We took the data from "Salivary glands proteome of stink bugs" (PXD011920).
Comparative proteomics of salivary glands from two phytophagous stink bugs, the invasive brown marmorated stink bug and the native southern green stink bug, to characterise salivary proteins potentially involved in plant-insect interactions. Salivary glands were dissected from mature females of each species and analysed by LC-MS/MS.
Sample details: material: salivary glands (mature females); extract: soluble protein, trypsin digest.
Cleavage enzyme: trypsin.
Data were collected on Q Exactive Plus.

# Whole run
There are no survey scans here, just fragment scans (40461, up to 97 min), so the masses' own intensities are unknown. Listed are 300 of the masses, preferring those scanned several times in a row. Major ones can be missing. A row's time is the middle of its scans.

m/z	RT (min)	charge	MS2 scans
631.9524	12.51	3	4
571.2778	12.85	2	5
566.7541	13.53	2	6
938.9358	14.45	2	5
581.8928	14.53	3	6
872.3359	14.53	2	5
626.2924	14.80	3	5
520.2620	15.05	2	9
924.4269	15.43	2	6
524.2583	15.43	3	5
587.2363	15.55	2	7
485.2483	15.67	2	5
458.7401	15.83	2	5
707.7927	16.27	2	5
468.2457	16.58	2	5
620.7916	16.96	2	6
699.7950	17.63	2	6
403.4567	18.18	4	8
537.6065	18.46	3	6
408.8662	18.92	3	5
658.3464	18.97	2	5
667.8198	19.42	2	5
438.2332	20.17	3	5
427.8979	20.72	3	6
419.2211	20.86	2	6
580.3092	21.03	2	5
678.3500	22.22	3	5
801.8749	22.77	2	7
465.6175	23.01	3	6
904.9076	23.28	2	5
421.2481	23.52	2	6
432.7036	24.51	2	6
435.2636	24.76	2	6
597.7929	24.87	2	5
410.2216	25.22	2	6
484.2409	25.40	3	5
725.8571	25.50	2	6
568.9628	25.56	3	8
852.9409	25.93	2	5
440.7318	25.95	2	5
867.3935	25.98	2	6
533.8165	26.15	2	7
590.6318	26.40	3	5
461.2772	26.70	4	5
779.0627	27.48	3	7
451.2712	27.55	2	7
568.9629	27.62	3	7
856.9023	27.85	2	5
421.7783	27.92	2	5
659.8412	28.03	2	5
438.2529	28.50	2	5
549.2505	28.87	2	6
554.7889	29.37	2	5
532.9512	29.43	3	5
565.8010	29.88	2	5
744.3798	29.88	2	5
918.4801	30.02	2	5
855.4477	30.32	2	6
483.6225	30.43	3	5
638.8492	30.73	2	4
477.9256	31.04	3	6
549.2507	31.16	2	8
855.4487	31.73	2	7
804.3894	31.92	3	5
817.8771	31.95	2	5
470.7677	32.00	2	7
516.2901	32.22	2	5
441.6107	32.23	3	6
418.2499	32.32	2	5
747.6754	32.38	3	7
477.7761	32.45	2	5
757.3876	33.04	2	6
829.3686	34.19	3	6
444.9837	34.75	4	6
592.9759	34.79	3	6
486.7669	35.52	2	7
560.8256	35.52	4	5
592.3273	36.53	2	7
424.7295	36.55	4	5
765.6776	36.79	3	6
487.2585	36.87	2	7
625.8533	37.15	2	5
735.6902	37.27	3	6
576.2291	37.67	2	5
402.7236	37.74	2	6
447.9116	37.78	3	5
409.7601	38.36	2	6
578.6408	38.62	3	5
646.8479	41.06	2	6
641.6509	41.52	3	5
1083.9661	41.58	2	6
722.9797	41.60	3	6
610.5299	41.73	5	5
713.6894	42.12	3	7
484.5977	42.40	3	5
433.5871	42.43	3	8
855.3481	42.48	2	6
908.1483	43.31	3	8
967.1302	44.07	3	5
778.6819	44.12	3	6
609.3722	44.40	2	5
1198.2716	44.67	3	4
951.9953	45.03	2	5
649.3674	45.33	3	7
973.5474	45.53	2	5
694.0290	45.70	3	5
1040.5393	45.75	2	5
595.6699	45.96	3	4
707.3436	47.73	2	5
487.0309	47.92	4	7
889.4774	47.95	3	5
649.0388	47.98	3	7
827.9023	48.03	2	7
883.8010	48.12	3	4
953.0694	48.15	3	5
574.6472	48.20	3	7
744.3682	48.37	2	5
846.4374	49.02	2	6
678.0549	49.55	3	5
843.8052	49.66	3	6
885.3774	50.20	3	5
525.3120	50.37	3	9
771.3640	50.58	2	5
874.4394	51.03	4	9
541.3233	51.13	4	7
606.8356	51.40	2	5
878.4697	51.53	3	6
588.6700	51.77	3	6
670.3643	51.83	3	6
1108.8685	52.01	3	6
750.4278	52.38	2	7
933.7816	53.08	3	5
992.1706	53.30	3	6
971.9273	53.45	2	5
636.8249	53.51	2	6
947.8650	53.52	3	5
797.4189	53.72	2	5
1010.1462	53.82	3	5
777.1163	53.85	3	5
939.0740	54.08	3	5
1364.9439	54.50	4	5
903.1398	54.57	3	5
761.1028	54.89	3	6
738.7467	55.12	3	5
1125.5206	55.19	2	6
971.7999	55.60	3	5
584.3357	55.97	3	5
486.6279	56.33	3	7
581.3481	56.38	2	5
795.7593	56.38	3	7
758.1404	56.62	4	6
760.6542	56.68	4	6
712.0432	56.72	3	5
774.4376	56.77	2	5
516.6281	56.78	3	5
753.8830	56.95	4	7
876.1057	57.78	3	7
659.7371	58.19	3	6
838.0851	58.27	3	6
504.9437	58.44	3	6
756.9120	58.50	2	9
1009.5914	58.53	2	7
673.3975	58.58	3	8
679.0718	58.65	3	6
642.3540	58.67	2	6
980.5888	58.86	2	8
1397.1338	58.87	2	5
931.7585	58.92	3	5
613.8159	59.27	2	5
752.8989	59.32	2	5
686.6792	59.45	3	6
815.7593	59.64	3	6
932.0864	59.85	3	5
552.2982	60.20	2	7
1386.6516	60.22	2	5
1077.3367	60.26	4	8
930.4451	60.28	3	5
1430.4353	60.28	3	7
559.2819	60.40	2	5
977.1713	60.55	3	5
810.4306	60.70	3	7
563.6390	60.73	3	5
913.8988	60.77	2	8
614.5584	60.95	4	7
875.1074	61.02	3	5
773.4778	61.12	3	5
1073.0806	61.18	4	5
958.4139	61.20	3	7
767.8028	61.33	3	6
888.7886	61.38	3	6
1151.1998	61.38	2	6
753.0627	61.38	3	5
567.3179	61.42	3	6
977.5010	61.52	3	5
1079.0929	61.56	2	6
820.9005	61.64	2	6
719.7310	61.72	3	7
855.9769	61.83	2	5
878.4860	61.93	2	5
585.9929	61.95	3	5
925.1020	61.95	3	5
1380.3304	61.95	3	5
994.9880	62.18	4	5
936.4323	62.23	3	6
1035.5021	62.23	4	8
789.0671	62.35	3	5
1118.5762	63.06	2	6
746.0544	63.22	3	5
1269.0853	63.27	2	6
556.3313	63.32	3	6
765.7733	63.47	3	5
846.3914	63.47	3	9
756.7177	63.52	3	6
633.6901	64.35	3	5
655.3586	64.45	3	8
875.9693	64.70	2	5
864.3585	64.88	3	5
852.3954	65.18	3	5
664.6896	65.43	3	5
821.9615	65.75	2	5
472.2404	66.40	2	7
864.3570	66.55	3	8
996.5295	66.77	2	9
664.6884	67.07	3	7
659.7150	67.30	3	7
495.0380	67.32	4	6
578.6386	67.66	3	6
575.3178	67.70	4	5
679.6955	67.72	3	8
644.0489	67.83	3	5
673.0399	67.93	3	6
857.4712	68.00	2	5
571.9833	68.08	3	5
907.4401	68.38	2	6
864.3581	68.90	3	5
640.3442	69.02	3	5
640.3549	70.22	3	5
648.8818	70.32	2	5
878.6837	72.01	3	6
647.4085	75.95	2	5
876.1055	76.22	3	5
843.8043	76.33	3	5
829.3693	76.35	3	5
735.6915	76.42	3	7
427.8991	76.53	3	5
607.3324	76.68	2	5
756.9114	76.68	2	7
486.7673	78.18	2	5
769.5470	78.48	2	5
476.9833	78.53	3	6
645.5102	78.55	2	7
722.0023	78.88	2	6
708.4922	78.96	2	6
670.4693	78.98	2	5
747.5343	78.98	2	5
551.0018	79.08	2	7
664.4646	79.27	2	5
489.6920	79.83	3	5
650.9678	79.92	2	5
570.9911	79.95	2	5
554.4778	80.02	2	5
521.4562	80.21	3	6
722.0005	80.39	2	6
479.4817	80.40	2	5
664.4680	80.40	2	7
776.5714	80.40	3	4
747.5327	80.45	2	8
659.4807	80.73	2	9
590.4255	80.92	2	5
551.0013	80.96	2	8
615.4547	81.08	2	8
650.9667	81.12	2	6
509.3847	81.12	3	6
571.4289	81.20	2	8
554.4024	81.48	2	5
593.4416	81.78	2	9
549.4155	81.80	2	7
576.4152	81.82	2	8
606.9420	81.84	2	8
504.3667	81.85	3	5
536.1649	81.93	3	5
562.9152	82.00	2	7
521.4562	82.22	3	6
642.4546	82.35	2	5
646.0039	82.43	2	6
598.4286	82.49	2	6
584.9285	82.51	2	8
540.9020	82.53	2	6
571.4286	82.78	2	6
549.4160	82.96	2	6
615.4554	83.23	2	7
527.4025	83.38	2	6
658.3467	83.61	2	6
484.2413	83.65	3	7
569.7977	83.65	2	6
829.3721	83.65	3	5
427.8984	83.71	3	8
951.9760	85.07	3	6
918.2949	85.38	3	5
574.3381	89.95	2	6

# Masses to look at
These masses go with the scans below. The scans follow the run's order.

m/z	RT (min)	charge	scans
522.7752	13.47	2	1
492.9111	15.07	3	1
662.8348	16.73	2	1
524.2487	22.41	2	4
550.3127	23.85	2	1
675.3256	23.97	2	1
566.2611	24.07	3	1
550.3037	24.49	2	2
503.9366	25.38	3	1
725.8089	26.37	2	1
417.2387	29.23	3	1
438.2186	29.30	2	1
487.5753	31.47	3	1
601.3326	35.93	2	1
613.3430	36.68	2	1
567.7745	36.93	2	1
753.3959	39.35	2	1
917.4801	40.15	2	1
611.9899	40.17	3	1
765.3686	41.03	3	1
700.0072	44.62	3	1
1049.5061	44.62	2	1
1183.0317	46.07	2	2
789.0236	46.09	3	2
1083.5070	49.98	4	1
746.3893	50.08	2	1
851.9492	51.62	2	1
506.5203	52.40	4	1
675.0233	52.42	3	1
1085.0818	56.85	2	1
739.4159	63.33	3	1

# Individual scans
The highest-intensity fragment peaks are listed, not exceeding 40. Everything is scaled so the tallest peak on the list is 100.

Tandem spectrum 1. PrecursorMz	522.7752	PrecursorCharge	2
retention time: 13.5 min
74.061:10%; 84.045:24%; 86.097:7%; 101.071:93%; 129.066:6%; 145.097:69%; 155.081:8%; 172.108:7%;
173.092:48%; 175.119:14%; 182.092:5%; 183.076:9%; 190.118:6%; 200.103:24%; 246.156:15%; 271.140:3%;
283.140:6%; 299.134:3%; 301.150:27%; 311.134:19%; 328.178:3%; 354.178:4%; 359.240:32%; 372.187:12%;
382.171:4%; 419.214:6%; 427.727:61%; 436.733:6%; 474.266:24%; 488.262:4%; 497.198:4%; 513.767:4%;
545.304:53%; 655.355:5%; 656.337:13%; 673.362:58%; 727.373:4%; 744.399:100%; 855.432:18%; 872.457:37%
What it could be:
* TAQAQADLAR (99%)
Annotation:
ion	m/z
a1	74.06
immonium Q-NH3	84.05
immonium L/I	86.10
immonium Q	101.07
a2	145.10
b2-H2O	155.08
int AQ-CO	172.11
b2	173.09
y1	175.12
int AQ	200.10
y2	246.16
int AQA	271.14
b3-H2O	283.14
b3	301.15
y6-H2O++	328.18
b4-H2O	354.18
y3	359.24
b4	372.19
y8-H2O++	427.73
y8++	436.73
y4	474.27
precursor-H2O++	513.77
y5	545.30
y6-H2O	655.36
y6-NH3	656.34
y6	673.36
y7-NH3	727.37
y7	744.40
y8-NH3	855.43
y8	872.46

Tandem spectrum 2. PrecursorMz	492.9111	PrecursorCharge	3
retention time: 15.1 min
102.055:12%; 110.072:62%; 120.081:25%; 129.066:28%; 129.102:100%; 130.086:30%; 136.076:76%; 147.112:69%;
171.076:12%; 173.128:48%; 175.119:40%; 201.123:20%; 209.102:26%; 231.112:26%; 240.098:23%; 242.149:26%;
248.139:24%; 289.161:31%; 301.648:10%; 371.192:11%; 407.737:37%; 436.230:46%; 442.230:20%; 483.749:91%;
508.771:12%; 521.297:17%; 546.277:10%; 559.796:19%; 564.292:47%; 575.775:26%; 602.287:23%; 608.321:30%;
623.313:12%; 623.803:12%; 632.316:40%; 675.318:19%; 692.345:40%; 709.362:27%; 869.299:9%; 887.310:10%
What it could be:
* LQEASQQQQFNR (99%)
Annotation:
ion	m/z
immonium E	102.06
immonium F	120.08
y1	175.12
b2	242.15
y2	289.16
b3	371.19
y3	436.23
b4	442.23
y4-H2O	546.28
y4	564.29
y5-NH3	675.32
y5	692.35

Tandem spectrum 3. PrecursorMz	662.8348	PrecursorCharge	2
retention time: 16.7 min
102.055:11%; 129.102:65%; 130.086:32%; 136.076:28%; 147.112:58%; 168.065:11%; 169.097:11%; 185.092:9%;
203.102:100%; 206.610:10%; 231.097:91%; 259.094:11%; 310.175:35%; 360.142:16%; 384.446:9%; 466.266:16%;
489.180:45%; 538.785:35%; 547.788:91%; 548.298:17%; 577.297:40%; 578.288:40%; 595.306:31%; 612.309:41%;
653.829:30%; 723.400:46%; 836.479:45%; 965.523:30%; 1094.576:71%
What it could be:
* TEEEIKEGVYK (99%)
Annotation:
ion	m/z
immonium E	102.06
y1-H2O	129.10
y1-NH3	130.09
immonium Y	136.08
y1	147.11
a2	203.10
b2	231.10
int EE	259.09
y2	310.18
b3	360.14
y4	466.27
b4	489.18
y9-H2O++	538.79
y9++	547.79
y5-H2O	577.30
y5	595.31
y10++	612.31
precursor-H2O++	653.83
y6	723.40
y7	836.48
y8	965.52
y9	1094.58

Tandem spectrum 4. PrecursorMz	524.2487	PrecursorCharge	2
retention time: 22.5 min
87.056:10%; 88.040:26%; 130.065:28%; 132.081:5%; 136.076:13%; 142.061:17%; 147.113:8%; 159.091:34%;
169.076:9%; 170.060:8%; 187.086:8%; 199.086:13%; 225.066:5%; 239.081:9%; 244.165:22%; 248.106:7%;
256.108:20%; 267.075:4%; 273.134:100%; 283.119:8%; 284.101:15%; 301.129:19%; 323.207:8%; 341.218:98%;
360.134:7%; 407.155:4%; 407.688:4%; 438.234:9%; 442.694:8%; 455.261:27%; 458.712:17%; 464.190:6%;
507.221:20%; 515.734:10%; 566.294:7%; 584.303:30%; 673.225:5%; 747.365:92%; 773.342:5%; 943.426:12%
What it could be:
* WNEYNPPK (75%)
* WNYENPPK (20%)
Annotation for the first candidate:
ion	m/z
immonium N	87.06
immonium Y	136.08
y1	147.11
immonium W	159.09
y2	244.17
a2	273.13
b2-H2O	283.12
b2-NH3	284.10
b2	301.13
y3-H2O	323.21
y3	341.22
int NEY	407.16
y4-NH3	438.23
y4	455.26
precursor-NH3++	515.73
y6	747.37

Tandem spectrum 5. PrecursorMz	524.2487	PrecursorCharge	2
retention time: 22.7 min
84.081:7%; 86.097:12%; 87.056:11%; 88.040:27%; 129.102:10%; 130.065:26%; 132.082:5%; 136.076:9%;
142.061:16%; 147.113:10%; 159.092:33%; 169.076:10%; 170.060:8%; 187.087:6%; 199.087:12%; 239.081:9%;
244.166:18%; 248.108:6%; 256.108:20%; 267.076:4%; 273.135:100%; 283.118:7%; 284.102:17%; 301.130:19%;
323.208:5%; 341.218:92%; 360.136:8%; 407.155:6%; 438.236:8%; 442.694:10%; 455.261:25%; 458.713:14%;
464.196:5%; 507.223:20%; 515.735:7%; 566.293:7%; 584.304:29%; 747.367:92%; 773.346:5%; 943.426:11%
What it could be:
* WNEYNPPK (75%)
* WNYENPPK (15%)
Annotation for the first candidate:
ion	m/z
immonium K-NH3	84.08
immonium N	87.06
y1-H2O	129.10
immonium Y	136.08
y1	147.11
immonium W	159.09
y2	244.17
a2	273.14
b2-H2O	283.12
b2-NH3	284.10
b2	301.13
y3-H2O	323.21
y3	341.22
int NEY	407.16
y4-NH3	438.24
y4	455.26
precursor-NH3++	515.74
y6	747.37

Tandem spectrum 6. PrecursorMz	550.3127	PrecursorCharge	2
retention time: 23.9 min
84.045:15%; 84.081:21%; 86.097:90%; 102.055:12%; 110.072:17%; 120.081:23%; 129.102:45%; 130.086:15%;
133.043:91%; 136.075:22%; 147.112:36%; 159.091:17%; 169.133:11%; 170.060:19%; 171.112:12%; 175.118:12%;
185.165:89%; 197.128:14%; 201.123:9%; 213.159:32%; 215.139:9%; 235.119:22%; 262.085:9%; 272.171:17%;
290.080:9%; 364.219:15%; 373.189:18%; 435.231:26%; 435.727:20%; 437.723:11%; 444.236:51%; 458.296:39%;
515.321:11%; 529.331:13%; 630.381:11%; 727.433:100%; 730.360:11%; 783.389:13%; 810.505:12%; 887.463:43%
What it could be:
* VIC(+57.02)PTAPTIK (99%)
Annotation:
ion	m/z
immonium K-NH3	84.08
immonium L/I	86.10
y1-H2O	129.10
y1-NH3	130.09
immonium C(cam)	133.04
y1	147.11
a2	185.17
int TI-H2O	197.13
b2	213.16
int TI	215.14
y7++	364.22
b3	373.19
y8-H2O++	435.23
y8++	444.24
y4	458.30
y5	529.33
y6	630.38
y7	727.43
y8	887.46

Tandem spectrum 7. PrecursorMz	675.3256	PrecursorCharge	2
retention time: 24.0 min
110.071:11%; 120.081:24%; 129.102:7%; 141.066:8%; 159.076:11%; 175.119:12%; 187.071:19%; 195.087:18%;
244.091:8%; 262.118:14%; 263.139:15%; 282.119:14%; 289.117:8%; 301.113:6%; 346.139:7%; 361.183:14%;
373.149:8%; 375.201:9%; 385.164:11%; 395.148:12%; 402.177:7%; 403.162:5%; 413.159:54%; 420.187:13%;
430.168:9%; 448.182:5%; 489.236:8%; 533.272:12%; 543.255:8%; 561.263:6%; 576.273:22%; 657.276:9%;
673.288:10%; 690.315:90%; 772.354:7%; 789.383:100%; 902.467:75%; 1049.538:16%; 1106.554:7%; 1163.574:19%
What it could be:
* GEGGFLVNSQGER (99%)
Annotation:
ion	m/z
immonium F	120.08
a2	159.08
y1	175.12
b2	187.07
b3	244.09
int GGF	262.12
b4	301.11
y3	361.18
int GGFL	375.20
a5	420.19
b5-H2O	430.17
b5	448.18
y4	489.24
a6	533.27
b6-H2O	543.26
b6	561.26
y5	576.27
y6-NH3	673.29
y6	690.32
y7-NH3	772.35
y7	789.38
y8	902.47
y9	1049.54
y10	1106.55
y11	1163.57

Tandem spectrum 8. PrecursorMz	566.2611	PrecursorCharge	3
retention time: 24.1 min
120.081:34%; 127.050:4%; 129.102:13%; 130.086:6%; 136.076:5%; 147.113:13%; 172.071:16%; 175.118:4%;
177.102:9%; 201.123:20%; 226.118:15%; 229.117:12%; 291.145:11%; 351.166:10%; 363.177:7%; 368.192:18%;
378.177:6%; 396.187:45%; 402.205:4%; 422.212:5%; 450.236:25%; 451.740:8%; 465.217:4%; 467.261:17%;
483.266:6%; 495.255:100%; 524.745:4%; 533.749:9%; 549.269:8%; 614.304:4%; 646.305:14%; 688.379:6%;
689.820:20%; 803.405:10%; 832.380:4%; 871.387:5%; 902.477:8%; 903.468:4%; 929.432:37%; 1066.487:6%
What it could be:
* GGGFSPQHPSMMGPGPR (99%)
Annotation:
ion	m/z
immonium F	120.08
b3	172.07
y1	175.12
int PQH	363.18
y9++	465.22
y5	483.27
y10-H2O++	524.75
y10++	533.75
y6	614.30
y12++	646.31
y13++	689.82
y8	832.38
y9	929.43
y10	1066.49

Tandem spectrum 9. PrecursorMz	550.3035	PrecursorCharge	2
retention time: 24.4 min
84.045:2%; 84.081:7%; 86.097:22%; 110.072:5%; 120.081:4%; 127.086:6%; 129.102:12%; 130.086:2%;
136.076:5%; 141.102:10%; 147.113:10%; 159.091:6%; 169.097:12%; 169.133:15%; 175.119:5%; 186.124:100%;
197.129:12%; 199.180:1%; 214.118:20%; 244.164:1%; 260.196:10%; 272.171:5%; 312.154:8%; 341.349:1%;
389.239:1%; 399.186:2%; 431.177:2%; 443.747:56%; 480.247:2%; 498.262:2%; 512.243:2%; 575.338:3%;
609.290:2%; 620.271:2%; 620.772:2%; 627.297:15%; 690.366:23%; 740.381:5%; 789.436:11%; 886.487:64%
What it could be:
* NVPVDSVEIK (98%)
Annotation:
ion	m/z
immonium E-H2O	84.05
immonium K-NH3	84.08
immonium L/I	86.10
y1-H2O	129.10
y1-NH3	130.09
y1	147.11
int VP-CO	169.13
a2	186.12
int VP	197.13
b2	214.12
y2	260.20
int PVD	312.15
y3	389.24
int PVDS	399.19
int DSVE	431.18
y8++	443.75
y5	575.34
int PVDSVE	627.30
y6	690.37
y7	789.44
y8	886.49

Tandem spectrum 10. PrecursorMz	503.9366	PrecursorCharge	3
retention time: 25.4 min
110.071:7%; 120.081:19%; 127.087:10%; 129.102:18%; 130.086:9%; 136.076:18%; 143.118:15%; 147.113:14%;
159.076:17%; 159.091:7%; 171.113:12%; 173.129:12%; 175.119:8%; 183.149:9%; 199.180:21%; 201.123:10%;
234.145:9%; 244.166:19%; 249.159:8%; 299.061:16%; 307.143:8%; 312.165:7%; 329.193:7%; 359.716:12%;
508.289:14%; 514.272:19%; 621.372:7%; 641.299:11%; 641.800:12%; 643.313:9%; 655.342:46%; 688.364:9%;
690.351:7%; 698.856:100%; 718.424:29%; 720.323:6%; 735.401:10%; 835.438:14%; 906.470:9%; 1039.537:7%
What it could be:
* ISGGRPIWEGGAPGR (99%)
Annotation:
ion	m/z
immonium W	159.09
a2	173.13
y1	175.12
b2	201.12
y3-NH3	312.17
y3	329.19
y6	514.27
y7	643.31
y13++	655.34
y14++	698.86
y10	1039.54

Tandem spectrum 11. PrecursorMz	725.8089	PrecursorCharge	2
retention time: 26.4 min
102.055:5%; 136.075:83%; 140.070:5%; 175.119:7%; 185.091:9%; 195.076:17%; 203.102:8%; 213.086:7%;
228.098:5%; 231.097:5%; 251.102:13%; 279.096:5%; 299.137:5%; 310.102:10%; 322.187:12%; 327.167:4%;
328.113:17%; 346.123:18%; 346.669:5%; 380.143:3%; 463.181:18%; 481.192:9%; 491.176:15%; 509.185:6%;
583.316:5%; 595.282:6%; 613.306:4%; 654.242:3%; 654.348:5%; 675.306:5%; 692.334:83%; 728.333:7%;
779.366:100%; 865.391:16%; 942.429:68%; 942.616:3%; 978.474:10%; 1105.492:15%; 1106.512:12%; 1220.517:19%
What it could be:
* ETDYYSPSGEFR (99%)
Annotation:
ion	m/z
a1	102.06
immonium Y	136.08
y1	175.12
int SP	185.09
a2	203.10
b2-H2O	213.09
b2	231.10
int YS	251.10
int DY	279.10
y2	322.19
b3-H2O	328.11
b3	346.12
y6++	346.67
int TDY	380.14
a4	481.19
b4-H2O	491.18
b4	509.19
y5	595.28
b5-H2O	654.24
y6-NH3	675.31
y6	692.33
y7	779.37
y8	942.43
y9	1105.49
y10	1220.52

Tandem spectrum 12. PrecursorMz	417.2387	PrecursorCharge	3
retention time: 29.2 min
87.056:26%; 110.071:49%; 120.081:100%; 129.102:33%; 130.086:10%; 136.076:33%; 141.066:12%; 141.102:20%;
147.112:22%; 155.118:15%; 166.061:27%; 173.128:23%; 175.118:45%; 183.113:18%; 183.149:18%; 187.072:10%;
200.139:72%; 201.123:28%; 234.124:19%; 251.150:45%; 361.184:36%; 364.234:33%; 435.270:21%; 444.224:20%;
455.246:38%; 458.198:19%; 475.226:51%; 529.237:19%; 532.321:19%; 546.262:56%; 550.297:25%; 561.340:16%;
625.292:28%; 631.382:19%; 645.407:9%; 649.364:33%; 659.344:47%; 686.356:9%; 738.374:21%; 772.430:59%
What it could be:
* NIIHLIANGER (99%)
Annotation:
ion	m/z
a1	87.06
immonium H	110.07
y1	175.12
int GE	187.07
a2	200.14
int IH	251.15
y3	361.18
int IIH	364.23
int HLIA	435.27
y8++	455.25
y4-NH3	458.20
y4	475.23
y5-NH3	529.24
y5	546.26
y6	659.34
y7	772.43

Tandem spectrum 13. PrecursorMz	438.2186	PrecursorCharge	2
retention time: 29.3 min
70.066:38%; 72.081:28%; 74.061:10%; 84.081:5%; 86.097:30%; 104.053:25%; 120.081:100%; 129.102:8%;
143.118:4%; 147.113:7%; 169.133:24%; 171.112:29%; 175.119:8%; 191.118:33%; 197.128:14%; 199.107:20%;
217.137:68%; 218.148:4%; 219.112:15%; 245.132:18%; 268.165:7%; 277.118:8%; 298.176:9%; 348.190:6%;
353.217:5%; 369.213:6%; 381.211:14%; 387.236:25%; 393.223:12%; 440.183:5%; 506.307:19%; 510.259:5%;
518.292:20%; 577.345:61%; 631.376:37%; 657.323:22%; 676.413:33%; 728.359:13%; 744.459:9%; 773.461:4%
What it could be:
* FAFEYAK (99%)
Annotation:
ion	m/z
immonium K-NH3	84.08
immonium F	120.08
y1-H2O	129.10
y1	147.11
a2	191.12
y2	218.15
b2	219.11
y3	381.21
int FEY	440.18
y4	510.26
y5	657.32
y6	728.36

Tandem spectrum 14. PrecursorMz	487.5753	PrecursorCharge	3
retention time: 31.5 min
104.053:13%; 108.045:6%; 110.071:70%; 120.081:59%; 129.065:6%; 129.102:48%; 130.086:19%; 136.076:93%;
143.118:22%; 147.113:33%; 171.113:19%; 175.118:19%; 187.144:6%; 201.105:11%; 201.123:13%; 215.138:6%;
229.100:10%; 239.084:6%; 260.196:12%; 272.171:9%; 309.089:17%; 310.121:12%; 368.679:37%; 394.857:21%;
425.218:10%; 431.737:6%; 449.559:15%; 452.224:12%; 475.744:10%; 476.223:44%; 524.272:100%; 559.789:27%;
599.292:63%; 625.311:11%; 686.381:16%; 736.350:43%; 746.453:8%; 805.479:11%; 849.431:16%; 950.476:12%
What it could be:
* NPMAPTIHFNYR (99%)
Annotation:
ion	m/z
immonium M	104.05
immonium H	110.07
immonium F	120.08
immonium Y	136.08
y1	175.12
int TI-CO	187.14
int PM-CO	201.11
int TI	215.14
int PM	229.10
y5++	368.68
y6++	425.22
y11+++	449.56
y3	452.22
y7++	475.74
y8++	524.27
y9++	559.79
y4	599.29
y10++	625.31
y5	736.35
y6	849.43
y7	950.48

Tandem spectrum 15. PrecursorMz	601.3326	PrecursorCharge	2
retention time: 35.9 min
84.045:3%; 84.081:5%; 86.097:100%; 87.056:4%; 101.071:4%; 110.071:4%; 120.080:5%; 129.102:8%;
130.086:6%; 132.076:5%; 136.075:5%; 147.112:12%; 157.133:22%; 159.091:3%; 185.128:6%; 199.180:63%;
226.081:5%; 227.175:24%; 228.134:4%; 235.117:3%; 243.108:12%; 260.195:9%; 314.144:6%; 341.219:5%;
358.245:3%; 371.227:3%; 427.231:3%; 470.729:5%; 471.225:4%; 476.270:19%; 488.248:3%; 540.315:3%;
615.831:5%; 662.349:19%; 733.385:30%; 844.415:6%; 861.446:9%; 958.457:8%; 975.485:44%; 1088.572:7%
What it could be:
* LLNQAWSELK (99%)
Annotation:
ion	m/z
immonium E-H2O	84.05
immonium K-NH3	84.08
immonium L/I	86.10
immonium N	87.06
immonium Q	101.07
y1-H2O	129.10
y1-NH3	130.09
y1	147.11
immonium W	159.09
a2	199.18
b2	227.18
int LN	228.13
int NQ	243.11
y2	260.20
int NQA	314.14
b3	341.22
y3-H2O	371.23
int LNQA	427.23
y4	476.27
y8++	488.25
b5	540.32
y5	662.35
y6	733.39
y7-NH3	844.42
y7	861.45
y8-NH3	958.46
y8	975.49
y9	1088.57

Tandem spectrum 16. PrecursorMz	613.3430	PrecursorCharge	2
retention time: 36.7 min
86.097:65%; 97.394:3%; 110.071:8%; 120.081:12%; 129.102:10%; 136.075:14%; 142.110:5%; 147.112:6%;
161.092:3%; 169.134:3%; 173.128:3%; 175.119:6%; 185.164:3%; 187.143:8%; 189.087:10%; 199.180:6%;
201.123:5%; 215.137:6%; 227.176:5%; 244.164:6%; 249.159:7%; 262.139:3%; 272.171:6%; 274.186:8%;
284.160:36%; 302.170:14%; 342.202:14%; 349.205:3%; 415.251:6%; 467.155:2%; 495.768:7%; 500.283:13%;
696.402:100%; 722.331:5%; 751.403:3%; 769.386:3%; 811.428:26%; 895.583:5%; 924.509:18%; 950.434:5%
What it could be:
* TSLLDPVPEVR (99%)
Annotation:
ion	m/z
immonium L/I	86.10
a2	161.09
int SL-CO	173.13
y1	175.12
b2	189.09
int LL-CO	199.18
int SL	201.12
int LL	227.18
y2	274.19
b3-H2O	284.16
b3	302.17
int LLD	342.20
b4	415.25
y4	500.28
y6	696.40
y7	811.43
y8	924.51

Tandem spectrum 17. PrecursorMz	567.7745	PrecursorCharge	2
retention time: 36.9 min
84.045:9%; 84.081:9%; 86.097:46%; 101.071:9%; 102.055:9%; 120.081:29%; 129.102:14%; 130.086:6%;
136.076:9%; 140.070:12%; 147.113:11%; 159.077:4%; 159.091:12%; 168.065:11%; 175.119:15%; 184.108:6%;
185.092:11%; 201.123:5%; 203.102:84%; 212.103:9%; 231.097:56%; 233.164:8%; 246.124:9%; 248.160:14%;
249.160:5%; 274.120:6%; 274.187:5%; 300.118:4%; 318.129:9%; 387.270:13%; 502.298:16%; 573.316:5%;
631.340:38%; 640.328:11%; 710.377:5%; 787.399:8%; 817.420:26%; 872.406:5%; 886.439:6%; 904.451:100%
What it could be:
* TESWEDLVR (99%)
Annotation:
ion	m/z
immonium E-H2O	84.05
immonium L/I	86.10
immonium E	102.06
immonium W	159.09
y1	175.12
a2	203.10
b2	231.10
int SW-CO	246.12
int SW	274.12
y2	274.19
b3-H2O	300.12
b3	318.13
y3	387.27
y4	502.30
y5	631.34
y6	817.42
y7-H2O	886.44
y7	904.45

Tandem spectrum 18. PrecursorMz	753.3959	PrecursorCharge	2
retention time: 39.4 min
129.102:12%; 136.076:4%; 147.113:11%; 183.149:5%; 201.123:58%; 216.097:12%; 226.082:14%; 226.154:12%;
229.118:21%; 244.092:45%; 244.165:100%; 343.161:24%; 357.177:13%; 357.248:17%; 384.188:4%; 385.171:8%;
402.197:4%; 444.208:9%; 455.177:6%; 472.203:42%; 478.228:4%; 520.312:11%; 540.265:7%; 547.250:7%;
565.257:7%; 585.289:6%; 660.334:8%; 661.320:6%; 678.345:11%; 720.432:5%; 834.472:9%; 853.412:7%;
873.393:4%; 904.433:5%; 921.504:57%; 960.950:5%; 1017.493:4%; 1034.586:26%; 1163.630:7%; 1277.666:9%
What it could be:
* DINEISNSIYIPK (99%)
Annotation:
ion	m/z
y1-H2O	129.10
immonium Y	136.08
y1	147.11
a2	201.12
int NE-CO	216.10
int NE-H2O	226.08
y2-H2O	226.15
b2	229.12
int NE	244.09
y2	244.17
b3	343.16
int INE	357.18
y3	357.25
int ISNS	402.20
a4	444.21
b4-NH3	455.18
b4	472.20
int NSIY	478.23
y4	520.31
b5	585.29
y6	720.43
y7	834.47
b8	873.39
y8	921.50
y9	1034.59
y10	1163.63
y11	1277.67

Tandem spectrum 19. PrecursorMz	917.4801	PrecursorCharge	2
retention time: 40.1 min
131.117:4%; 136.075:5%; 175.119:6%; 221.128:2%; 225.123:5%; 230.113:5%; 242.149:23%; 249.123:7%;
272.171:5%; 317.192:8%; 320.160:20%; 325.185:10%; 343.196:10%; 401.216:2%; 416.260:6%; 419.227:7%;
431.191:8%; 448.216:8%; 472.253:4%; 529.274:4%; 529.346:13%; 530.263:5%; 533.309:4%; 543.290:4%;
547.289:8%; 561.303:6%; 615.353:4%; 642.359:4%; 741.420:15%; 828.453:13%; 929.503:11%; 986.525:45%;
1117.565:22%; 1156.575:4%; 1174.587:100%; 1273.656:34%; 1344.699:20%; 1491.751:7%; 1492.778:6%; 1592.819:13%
What it could be:
* IQTFAVGMGTSPDIVAAR (99%)
Annotation:
ion	m/z
y1	175.12
int TF-CO	221.13
b2-NH3	225.12
int QT	230.11
b2	242.15
int TF	249.12
y3	317.19
int TFA	320.16
b3-H2O	325.19
b3	343.20
y4	416.26
int TFAV	419.23
int QTFA	448.22
b4-H2O	472.25
y5	529.35
a5	533.31
b5-H2O	543.29
b5	561.30
b6-H2O	642.36
y7	741.42
y8	828.45
y9	929.50
y10	986.53
y11	1117.57
y12-H2O	1156.58
y12	1174.59
y13	1273.66
y14	1344.70
y15	1491.75
y16	1592.82

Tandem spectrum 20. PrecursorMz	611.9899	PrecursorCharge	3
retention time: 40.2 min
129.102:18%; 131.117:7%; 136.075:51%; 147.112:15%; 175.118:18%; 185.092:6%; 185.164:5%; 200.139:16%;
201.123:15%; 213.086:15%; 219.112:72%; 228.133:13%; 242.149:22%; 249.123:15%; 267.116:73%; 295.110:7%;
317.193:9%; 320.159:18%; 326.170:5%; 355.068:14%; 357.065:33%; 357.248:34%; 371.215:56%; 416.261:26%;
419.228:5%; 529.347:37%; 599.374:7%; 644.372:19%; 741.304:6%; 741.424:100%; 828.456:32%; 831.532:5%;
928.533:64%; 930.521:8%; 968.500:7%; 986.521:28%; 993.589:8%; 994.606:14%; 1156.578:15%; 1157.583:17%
Same neutral mass as scan 19, at another charge and at about the same time. The peaks in common include that scan's b2, y1, y3, y4, y5, y7, y8 and y10.
What it could be:
* IQTFAVGMGTSPDIVAAR (99%)
Annotation:
ion	m/z
y1	175.12
int SP	185.09
int PD	213.09
int FA	219.11
int AVG	228.13
b2	242.15
int TF	249.12
y3	317.19
int TFA	320.16
b3-NH3	326.17
y7++	371.22
y4	416.26
int TFAV	419.23
y5	529.35
y6	644.37
y7	741.42
y8	828.46
y10	986.52
y12-H2O	1156.58
y12-H2O iso1	1157.58

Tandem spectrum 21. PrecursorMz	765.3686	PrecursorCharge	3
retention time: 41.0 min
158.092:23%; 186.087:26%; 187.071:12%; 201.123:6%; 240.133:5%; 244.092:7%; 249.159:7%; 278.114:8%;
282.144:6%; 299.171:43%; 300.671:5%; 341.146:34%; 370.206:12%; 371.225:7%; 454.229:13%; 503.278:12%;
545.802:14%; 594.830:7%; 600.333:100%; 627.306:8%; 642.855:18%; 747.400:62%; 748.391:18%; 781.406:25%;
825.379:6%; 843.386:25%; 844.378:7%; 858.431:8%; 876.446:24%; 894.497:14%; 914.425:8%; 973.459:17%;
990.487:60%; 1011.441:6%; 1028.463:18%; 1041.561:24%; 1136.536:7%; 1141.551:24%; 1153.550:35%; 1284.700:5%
What it could be:
* NALAQESEANLYNEFPDQIK (99%)
Annotation:
ion	m/z
a2	158.09
b2	186.09
int NE	244.09
int YN	278.11
b3-NH3	282.14
b3	299.17
y5++	300.67
int PDQ	341.15
b4	370.21
y3-NH3	371.23
int PDQI	454.23
y4	503.28
y5	600.33
b6	627.31
y6	747.40
b8-H2O	825.38
b8	843.39
y7-H2O	858.43
y7	876.45
b9	914.43
y8-NH3	973.46
y8	990.49
b10-NH3	1011.44
b10	1028.46
y9-NH3	1136.54
b11	1141.55
y9	1153.55

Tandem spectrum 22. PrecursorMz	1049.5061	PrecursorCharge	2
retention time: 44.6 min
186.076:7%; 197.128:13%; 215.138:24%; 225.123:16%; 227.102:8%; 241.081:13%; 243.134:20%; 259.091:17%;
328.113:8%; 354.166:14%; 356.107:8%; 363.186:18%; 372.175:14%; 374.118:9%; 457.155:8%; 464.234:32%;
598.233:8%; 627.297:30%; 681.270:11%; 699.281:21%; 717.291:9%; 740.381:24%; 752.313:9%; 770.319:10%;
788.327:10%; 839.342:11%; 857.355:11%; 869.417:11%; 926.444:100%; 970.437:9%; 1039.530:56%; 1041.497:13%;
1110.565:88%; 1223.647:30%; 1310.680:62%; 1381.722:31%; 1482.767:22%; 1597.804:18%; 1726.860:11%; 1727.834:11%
What it could be:
* ELEEDTASLALGELYTSEK (99%)
Annotation:
ion	m/z
a2	215.14
b2-H2O	225.12
int EE-H2O	241.08
b2	243.13
int EE	259.09
b3-H2O	354.17
int EED-H2O	356.11
y3	363.19
b3	372.18
int EED	374.12
y4	464.23
b5-H2O	598.23
y5	627.30
b6-H2O	699.28
b6	717.29
y6	740.38
b7-H2O	770.32
b7	788.33
b8-H2O	857.36
y7	869.42
y8	926.44
b9-H2O	970.44
y9	1039.53
y10	1110.57
y11	1223.65
y12	1310.68
y13	1381.72
y14	1482.77
y15	1597.80

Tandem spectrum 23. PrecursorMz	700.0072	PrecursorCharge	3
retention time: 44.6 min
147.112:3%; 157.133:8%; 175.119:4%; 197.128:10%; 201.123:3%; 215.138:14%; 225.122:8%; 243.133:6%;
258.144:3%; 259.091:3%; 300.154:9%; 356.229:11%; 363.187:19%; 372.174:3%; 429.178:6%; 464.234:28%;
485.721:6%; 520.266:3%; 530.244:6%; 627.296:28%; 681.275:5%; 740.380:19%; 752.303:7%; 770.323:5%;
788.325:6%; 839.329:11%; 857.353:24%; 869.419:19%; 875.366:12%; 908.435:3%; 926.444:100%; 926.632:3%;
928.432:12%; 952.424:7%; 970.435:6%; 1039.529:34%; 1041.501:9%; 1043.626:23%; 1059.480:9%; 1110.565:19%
The same neutral mass as scan 22, at another charge and at about the same time. Recurring here: that scan's y3, y4, y5, y6, y7, y8, y9 and y10.
What it could be:
* ELEEDTASLALGELYTSEK (99%)
Annotation:
ion	m/z
y1	147.11
int SL	201.12
a2	215.14
b2-H2O	225.12
b2	243.13
y2-H2O	258.14
int EE	259.09
int LGE	300.15
y3	363.19
b3	372.17
y4	464.23
y9++	520.27
y5	627.30
y6	740.38
b7-H2O	770.32
b7	788.33
b8-H2O	857.35
y7	869.42
b8	875.37
y8-H2O	908.44
y8	926.44
y17++	928.43
b9-H2O	970.44
y9	1039.53
b10	1059.48
y10	1110.57

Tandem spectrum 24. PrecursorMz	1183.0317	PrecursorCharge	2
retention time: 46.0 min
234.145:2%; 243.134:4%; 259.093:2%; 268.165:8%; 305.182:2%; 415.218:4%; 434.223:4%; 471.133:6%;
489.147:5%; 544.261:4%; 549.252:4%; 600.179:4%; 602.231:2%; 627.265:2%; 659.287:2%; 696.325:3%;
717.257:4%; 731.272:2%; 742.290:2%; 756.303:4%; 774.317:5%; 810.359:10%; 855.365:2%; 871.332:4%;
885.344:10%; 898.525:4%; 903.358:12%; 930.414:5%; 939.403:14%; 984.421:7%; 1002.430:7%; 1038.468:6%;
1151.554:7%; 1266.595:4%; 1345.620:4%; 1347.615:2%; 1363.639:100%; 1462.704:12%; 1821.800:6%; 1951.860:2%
What it could be:
* ATIEEDDEVPDLVENFDEASK (99%)
Annotation:
ion	m/z
y2	234.15
int IE	243.13
int EE	259.09
b3-H2O	268.17
y3	305.18
b4	415.22
y4	434.22
int EEDD	489.15
b5	544.26
y5	549.25
b6	659.29
y6	696.33
b7-H2O	756.30
b7	774.32
y7	810.36
b8-H2O	885.34
b8	903.36
y8	939.40
b9-H2O	984.42
b9	1002.43
y9	1038.47
y10	1151.55
y11	1266.60
y12-H2O	1345.62
y12	1363.64
y13	1462.70
y16	1821.80

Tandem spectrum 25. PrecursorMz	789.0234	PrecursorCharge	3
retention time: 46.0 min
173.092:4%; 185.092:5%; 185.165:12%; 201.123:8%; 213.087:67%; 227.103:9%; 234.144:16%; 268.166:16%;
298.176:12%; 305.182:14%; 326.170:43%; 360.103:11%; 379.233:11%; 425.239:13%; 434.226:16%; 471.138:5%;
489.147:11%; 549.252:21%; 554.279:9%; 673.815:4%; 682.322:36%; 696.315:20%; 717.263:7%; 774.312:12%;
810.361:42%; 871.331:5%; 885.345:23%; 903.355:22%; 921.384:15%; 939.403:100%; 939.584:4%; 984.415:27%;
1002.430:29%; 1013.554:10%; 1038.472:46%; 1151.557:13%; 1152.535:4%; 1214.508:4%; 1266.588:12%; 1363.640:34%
The same neutral mass as scan 24, in a different charge state and at about the same time. The peaks in common include scan 24's y5, y6, y7, y8, y9, y10, y11 and y12.
What it could be:
* ATIEEDDEVPDLVENFDEASK (99%)
Annotation:
ion	m/z
b2	173.09
int PD-CO	185.09
int PD	213.09
y2	234.14
b3-H2O	268.17
y3	305.18
int EVP	326.17
int EDD	360.10
int VPDL	425.24
y4	434.23
int EEDD	489.15
y5	549.25
int PDLVE	554.28
y12-NH3++	673.82
y12++	682.32
y6	696.32
b7	774.31
y7	810.36
b8-H2O	885.35
b8	903.36
y8-H2O	921.38
y8	939.40
b9-H2O	984.42
b9	1002.43
y9	1038.47
y10	1151.56
b11	1214.51
y11	1266.59
y12	1363.64

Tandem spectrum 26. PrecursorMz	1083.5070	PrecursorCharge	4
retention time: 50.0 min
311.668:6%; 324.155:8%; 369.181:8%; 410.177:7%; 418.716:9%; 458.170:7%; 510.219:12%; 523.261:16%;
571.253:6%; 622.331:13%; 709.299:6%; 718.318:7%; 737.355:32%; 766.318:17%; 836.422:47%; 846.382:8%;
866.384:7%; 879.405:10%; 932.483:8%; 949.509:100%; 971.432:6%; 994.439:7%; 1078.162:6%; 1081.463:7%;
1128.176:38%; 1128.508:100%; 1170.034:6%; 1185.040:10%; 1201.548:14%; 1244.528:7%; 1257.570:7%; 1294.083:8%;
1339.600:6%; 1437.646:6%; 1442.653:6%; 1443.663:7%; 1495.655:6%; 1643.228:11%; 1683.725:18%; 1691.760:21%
What it could be:
* HSNALVDVLPPEADSSISMLQADEKPDVQYSDIGGMDMQK (90%)
Annotation:
ion	m/z
b6++	311.67
int PPE	324.16
b7++	369.18
b4	410.18
b8++	418.72
int PPEAD	510.22
b5	523.26
b6	622.33
y6	709.30
b7	737.36
y7	766.32
b8	836.42
y8	879.41
b9-NH3	932.48
b9	949.51
y9	994.44
y10	1081.46
y31+++	1128.18
y31+++ iso1	1128.51
y11	1244.53
y30++	1643.23
y15	1683.73
y31++	1691.76

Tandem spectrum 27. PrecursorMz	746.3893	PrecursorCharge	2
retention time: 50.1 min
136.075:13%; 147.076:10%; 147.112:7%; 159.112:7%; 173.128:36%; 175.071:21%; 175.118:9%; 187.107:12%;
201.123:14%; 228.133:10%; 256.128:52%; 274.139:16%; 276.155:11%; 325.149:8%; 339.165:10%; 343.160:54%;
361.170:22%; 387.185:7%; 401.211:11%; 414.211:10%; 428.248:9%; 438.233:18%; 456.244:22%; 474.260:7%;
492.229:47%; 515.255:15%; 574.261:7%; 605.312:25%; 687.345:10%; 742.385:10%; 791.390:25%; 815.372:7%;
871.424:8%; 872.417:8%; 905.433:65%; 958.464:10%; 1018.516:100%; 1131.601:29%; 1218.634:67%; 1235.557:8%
What it could be:
* SSVSIINWLSEEK (99%)
Annotation:
ion	m/z
a2	147.08
y1	147.11
int SV-CO	159.11
int SI-CO	173.13
b2	175.07
int SV	187.11
int SI	201.12
int IN	228.13
b3-H2O	256.13
b3	274.14
y2	276.16
b4-H2O	343.16
b4	361.17
y3-H2O	387.19
int INW	414.21
int SIIN	428.25
b5-H2O	456.24
y4	492.23
y5	605.31
y6	791.39
y7	905.43
y8	1018.52
y9	1131.60
y10	1218.63

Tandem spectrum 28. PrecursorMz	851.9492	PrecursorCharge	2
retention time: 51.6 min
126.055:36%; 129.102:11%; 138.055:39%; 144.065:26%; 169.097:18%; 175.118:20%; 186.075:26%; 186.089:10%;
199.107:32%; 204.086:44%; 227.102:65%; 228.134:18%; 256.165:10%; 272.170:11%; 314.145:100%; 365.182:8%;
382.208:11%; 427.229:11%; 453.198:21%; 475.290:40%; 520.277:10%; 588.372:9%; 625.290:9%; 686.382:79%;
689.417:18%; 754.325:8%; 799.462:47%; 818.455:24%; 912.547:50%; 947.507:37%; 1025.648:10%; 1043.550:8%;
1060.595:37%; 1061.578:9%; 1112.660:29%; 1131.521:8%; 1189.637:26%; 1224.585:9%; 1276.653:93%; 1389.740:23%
What it could be:
* ANQISELEETISQLK (99%)
Annotation:
ion	m/z
y1-H2O	129.10
b2	186.09
b3	314.15
b4	427.23
y4	475.29
y5	588.37
b6-H2O	625.29
y12-H2O++	686.38
y6	689.42
y7	818.46
y8	947.51
y9-NH3	1043.55
y9	1060.60
y10	1189.64
y11	1276.65
y12	1389.74

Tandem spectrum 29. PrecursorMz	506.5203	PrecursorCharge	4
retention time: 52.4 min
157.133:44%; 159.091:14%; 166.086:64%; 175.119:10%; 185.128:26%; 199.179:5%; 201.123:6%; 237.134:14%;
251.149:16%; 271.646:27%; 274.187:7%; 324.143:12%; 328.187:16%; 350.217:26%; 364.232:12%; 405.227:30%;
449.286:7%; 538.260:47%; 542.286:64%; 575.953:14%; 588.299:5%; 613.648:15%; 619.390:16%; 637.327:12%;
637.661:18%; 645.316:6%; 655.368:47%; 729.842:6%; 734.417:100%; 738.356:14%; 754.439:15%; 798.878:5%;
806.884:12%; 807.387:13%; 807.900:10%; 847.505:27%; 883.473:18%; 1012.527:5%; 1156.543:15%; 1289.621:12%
What it could be:
* LALIHWNYEEVLHMVR (99%)
Annotation:
ion	m/z
a2	157.13
immonium W	159.09
y1	175.12
b2	185.13
int IH	251.15
y4++	271.65
y2	274.19
int HW	324.14
y5++	328.19
int VLH	350.22
int LIH	364.23
y3	405.23
y12+++	538.26
y4	542.29
y13+++	575.95
y9++	588.30
y14+++	613.65
y15+++	637.33
y15+++ iso1	637.66
y10++	645.32
y5	655.37
y11-NH3++	729.84
y11++	738.36
y6	754.44
y12++	806.88
y12++ iso1	807.39
y7	883.47
y8	1012.53
y10	1289.62

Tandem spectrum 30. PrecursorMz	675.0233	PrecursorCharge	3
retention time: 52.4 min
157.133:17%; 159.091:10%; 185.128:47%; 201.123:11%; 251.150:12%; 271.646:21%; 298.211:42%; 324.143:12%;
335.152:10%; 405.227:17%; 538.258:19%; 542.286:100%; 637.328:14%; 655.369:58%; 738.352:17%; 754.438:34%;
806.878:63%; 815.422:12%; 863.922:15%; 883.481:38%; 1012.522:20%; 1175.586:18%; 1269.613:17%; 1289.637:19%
Same neutral mass as scan 29, in a different charge state and at about the same time. The peaks in common include scan 29's y5, y6, y7, y8, y10, y11++, y12++ and y15+++.
What it could be:
* LALIHWNYEEVLHMVR (99%)
Annotation:
ion	m/z
a2	157.13
immonium W	159.09
b2	185.13
int IH	251.15
y4++	271.65
b3	298.21
int HW	324.14
y3	405.23
y4	542.29
y15+++	637.33
y5	655.37
y11++	738.35
y6	754.44
y12++	806.88
y7	883.48
y8	1012.52
y9	1175.59
b10	1269.61
y10	1289.64

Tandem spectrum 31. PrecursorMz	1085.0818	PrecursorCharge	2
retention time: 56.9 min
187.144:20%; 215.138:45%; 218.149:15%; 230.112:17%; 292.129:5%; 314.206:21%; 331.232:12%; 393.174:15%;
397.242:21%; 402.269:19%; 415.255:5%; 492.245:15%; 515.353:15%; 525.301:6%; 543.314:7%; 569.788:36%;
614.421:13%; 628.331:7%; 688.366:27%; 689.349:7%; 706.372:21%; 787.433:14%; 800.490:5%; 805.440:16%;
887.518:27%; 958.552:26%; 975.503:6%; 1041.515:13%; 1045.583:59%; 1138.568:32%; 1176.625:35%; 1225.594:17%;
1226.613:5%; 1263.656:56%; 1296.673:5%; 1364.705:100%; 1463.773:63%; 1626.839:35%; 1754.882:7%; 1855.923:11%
What it could be:
* VLVTQ(+0.98)YVTSMSASADVLALAK with an M+1 precursor (75%)
* VLVTQYVTSMSASADVLALAK with an M+2 precursor (15%)
Annotation for the first candidate:
ion	m/z
y2	218.15
int ASA	230.11
y3-NH3	314.21
y3	331.23
y4	402.27
y5	515.35
y6	614.42
y8	800.49
y9	887.52
y10	958.55
b9-NH3	975.50
y11	1045.58
y12	1176.63
y13	1263.66
y14	1364.71
y15	1463.77
y16	1626.84

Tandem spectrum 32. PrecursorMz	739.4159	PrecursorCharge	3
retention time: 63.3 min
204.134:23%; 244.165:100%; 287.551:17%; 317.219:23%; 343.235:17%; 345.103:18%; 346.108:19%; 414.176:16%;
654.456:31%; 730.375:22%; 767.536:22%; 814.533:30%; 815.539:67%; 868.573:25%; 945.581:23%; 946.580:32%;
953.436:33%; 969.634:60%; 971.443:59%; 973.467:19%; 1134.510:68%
What it could be:
* EHFILDSEYLTTLLVVVPK (90%)
Annotation:
ion	m/z
y2	244.17
y3	343.24
b3	414.18
y6	654.46
y7	767.54
y8	868.57
b8-H2O	953.44
y9	969.63
b8	971.44
b9	1134.51

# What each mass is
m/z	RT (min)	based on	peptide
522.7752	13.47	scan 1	TAQAQADLAR
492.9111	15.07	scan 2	LQEASQQQQFNR
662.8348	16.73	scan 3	TEEEIKEGVYK
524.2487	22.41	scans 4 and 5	WNEYNPPK (uncertain)
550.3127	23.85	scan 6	VIC(+57.02)PTAPTIK
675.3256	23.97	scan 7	GEGGFLVNSQGER
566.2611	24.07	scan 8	GGGFSPQHPSMMGPGPR
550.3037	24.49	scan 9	NVPVDSVEIK
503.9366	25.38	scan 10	ISGGRPIWEGGAPGR
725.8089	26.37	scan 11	ETDYYSPSGEFR
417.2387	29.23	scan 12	NIIHLIANGER
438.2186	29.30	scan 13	FAFEYAK
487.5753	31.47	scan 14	NPMAPTIHFNYR
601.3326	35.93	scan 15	LLNQAWSELK
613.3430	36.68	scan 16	TSLLDPVPEVR
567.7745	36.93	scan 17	TESWEDLVR
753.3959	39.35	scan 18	DINEISNSIYIPK
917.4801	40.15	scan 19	IQTFAVGMGTSPDIVAAR
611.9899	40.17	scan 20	IQTFAVGMGTSPDIVAAR
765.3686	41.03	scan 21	NALAQESEANLYNEFPDQIK
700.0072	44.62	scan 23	ELEEDTASLALGELYTSEK
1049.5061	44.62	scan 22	ELEEDTASLALGELYTSEK
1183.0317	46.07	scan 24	ATIEEDDEVPDLVENFDEASK
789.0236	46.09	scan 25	ATIEEDDEVPDLVENFDEASK
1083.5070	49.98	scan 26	HSNALVDVLPPEADSSISMLQADEKPDVQYSDIGGMDMQK
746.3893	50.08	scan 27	SSVSIINWLSEEK
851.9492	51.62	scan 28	ANQISELEETISQLK
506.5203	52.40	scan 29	LALIHWNYEEVLHMVR
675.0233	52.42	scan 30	LALIHWNYEEVLHMVR
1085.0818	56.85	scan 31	VLVTQ(+0.98)YVTSMSASADVLALAK with an M+1 precursor (uncertain)
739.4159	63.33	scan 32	EHFILDSEYLTTLLVVVPK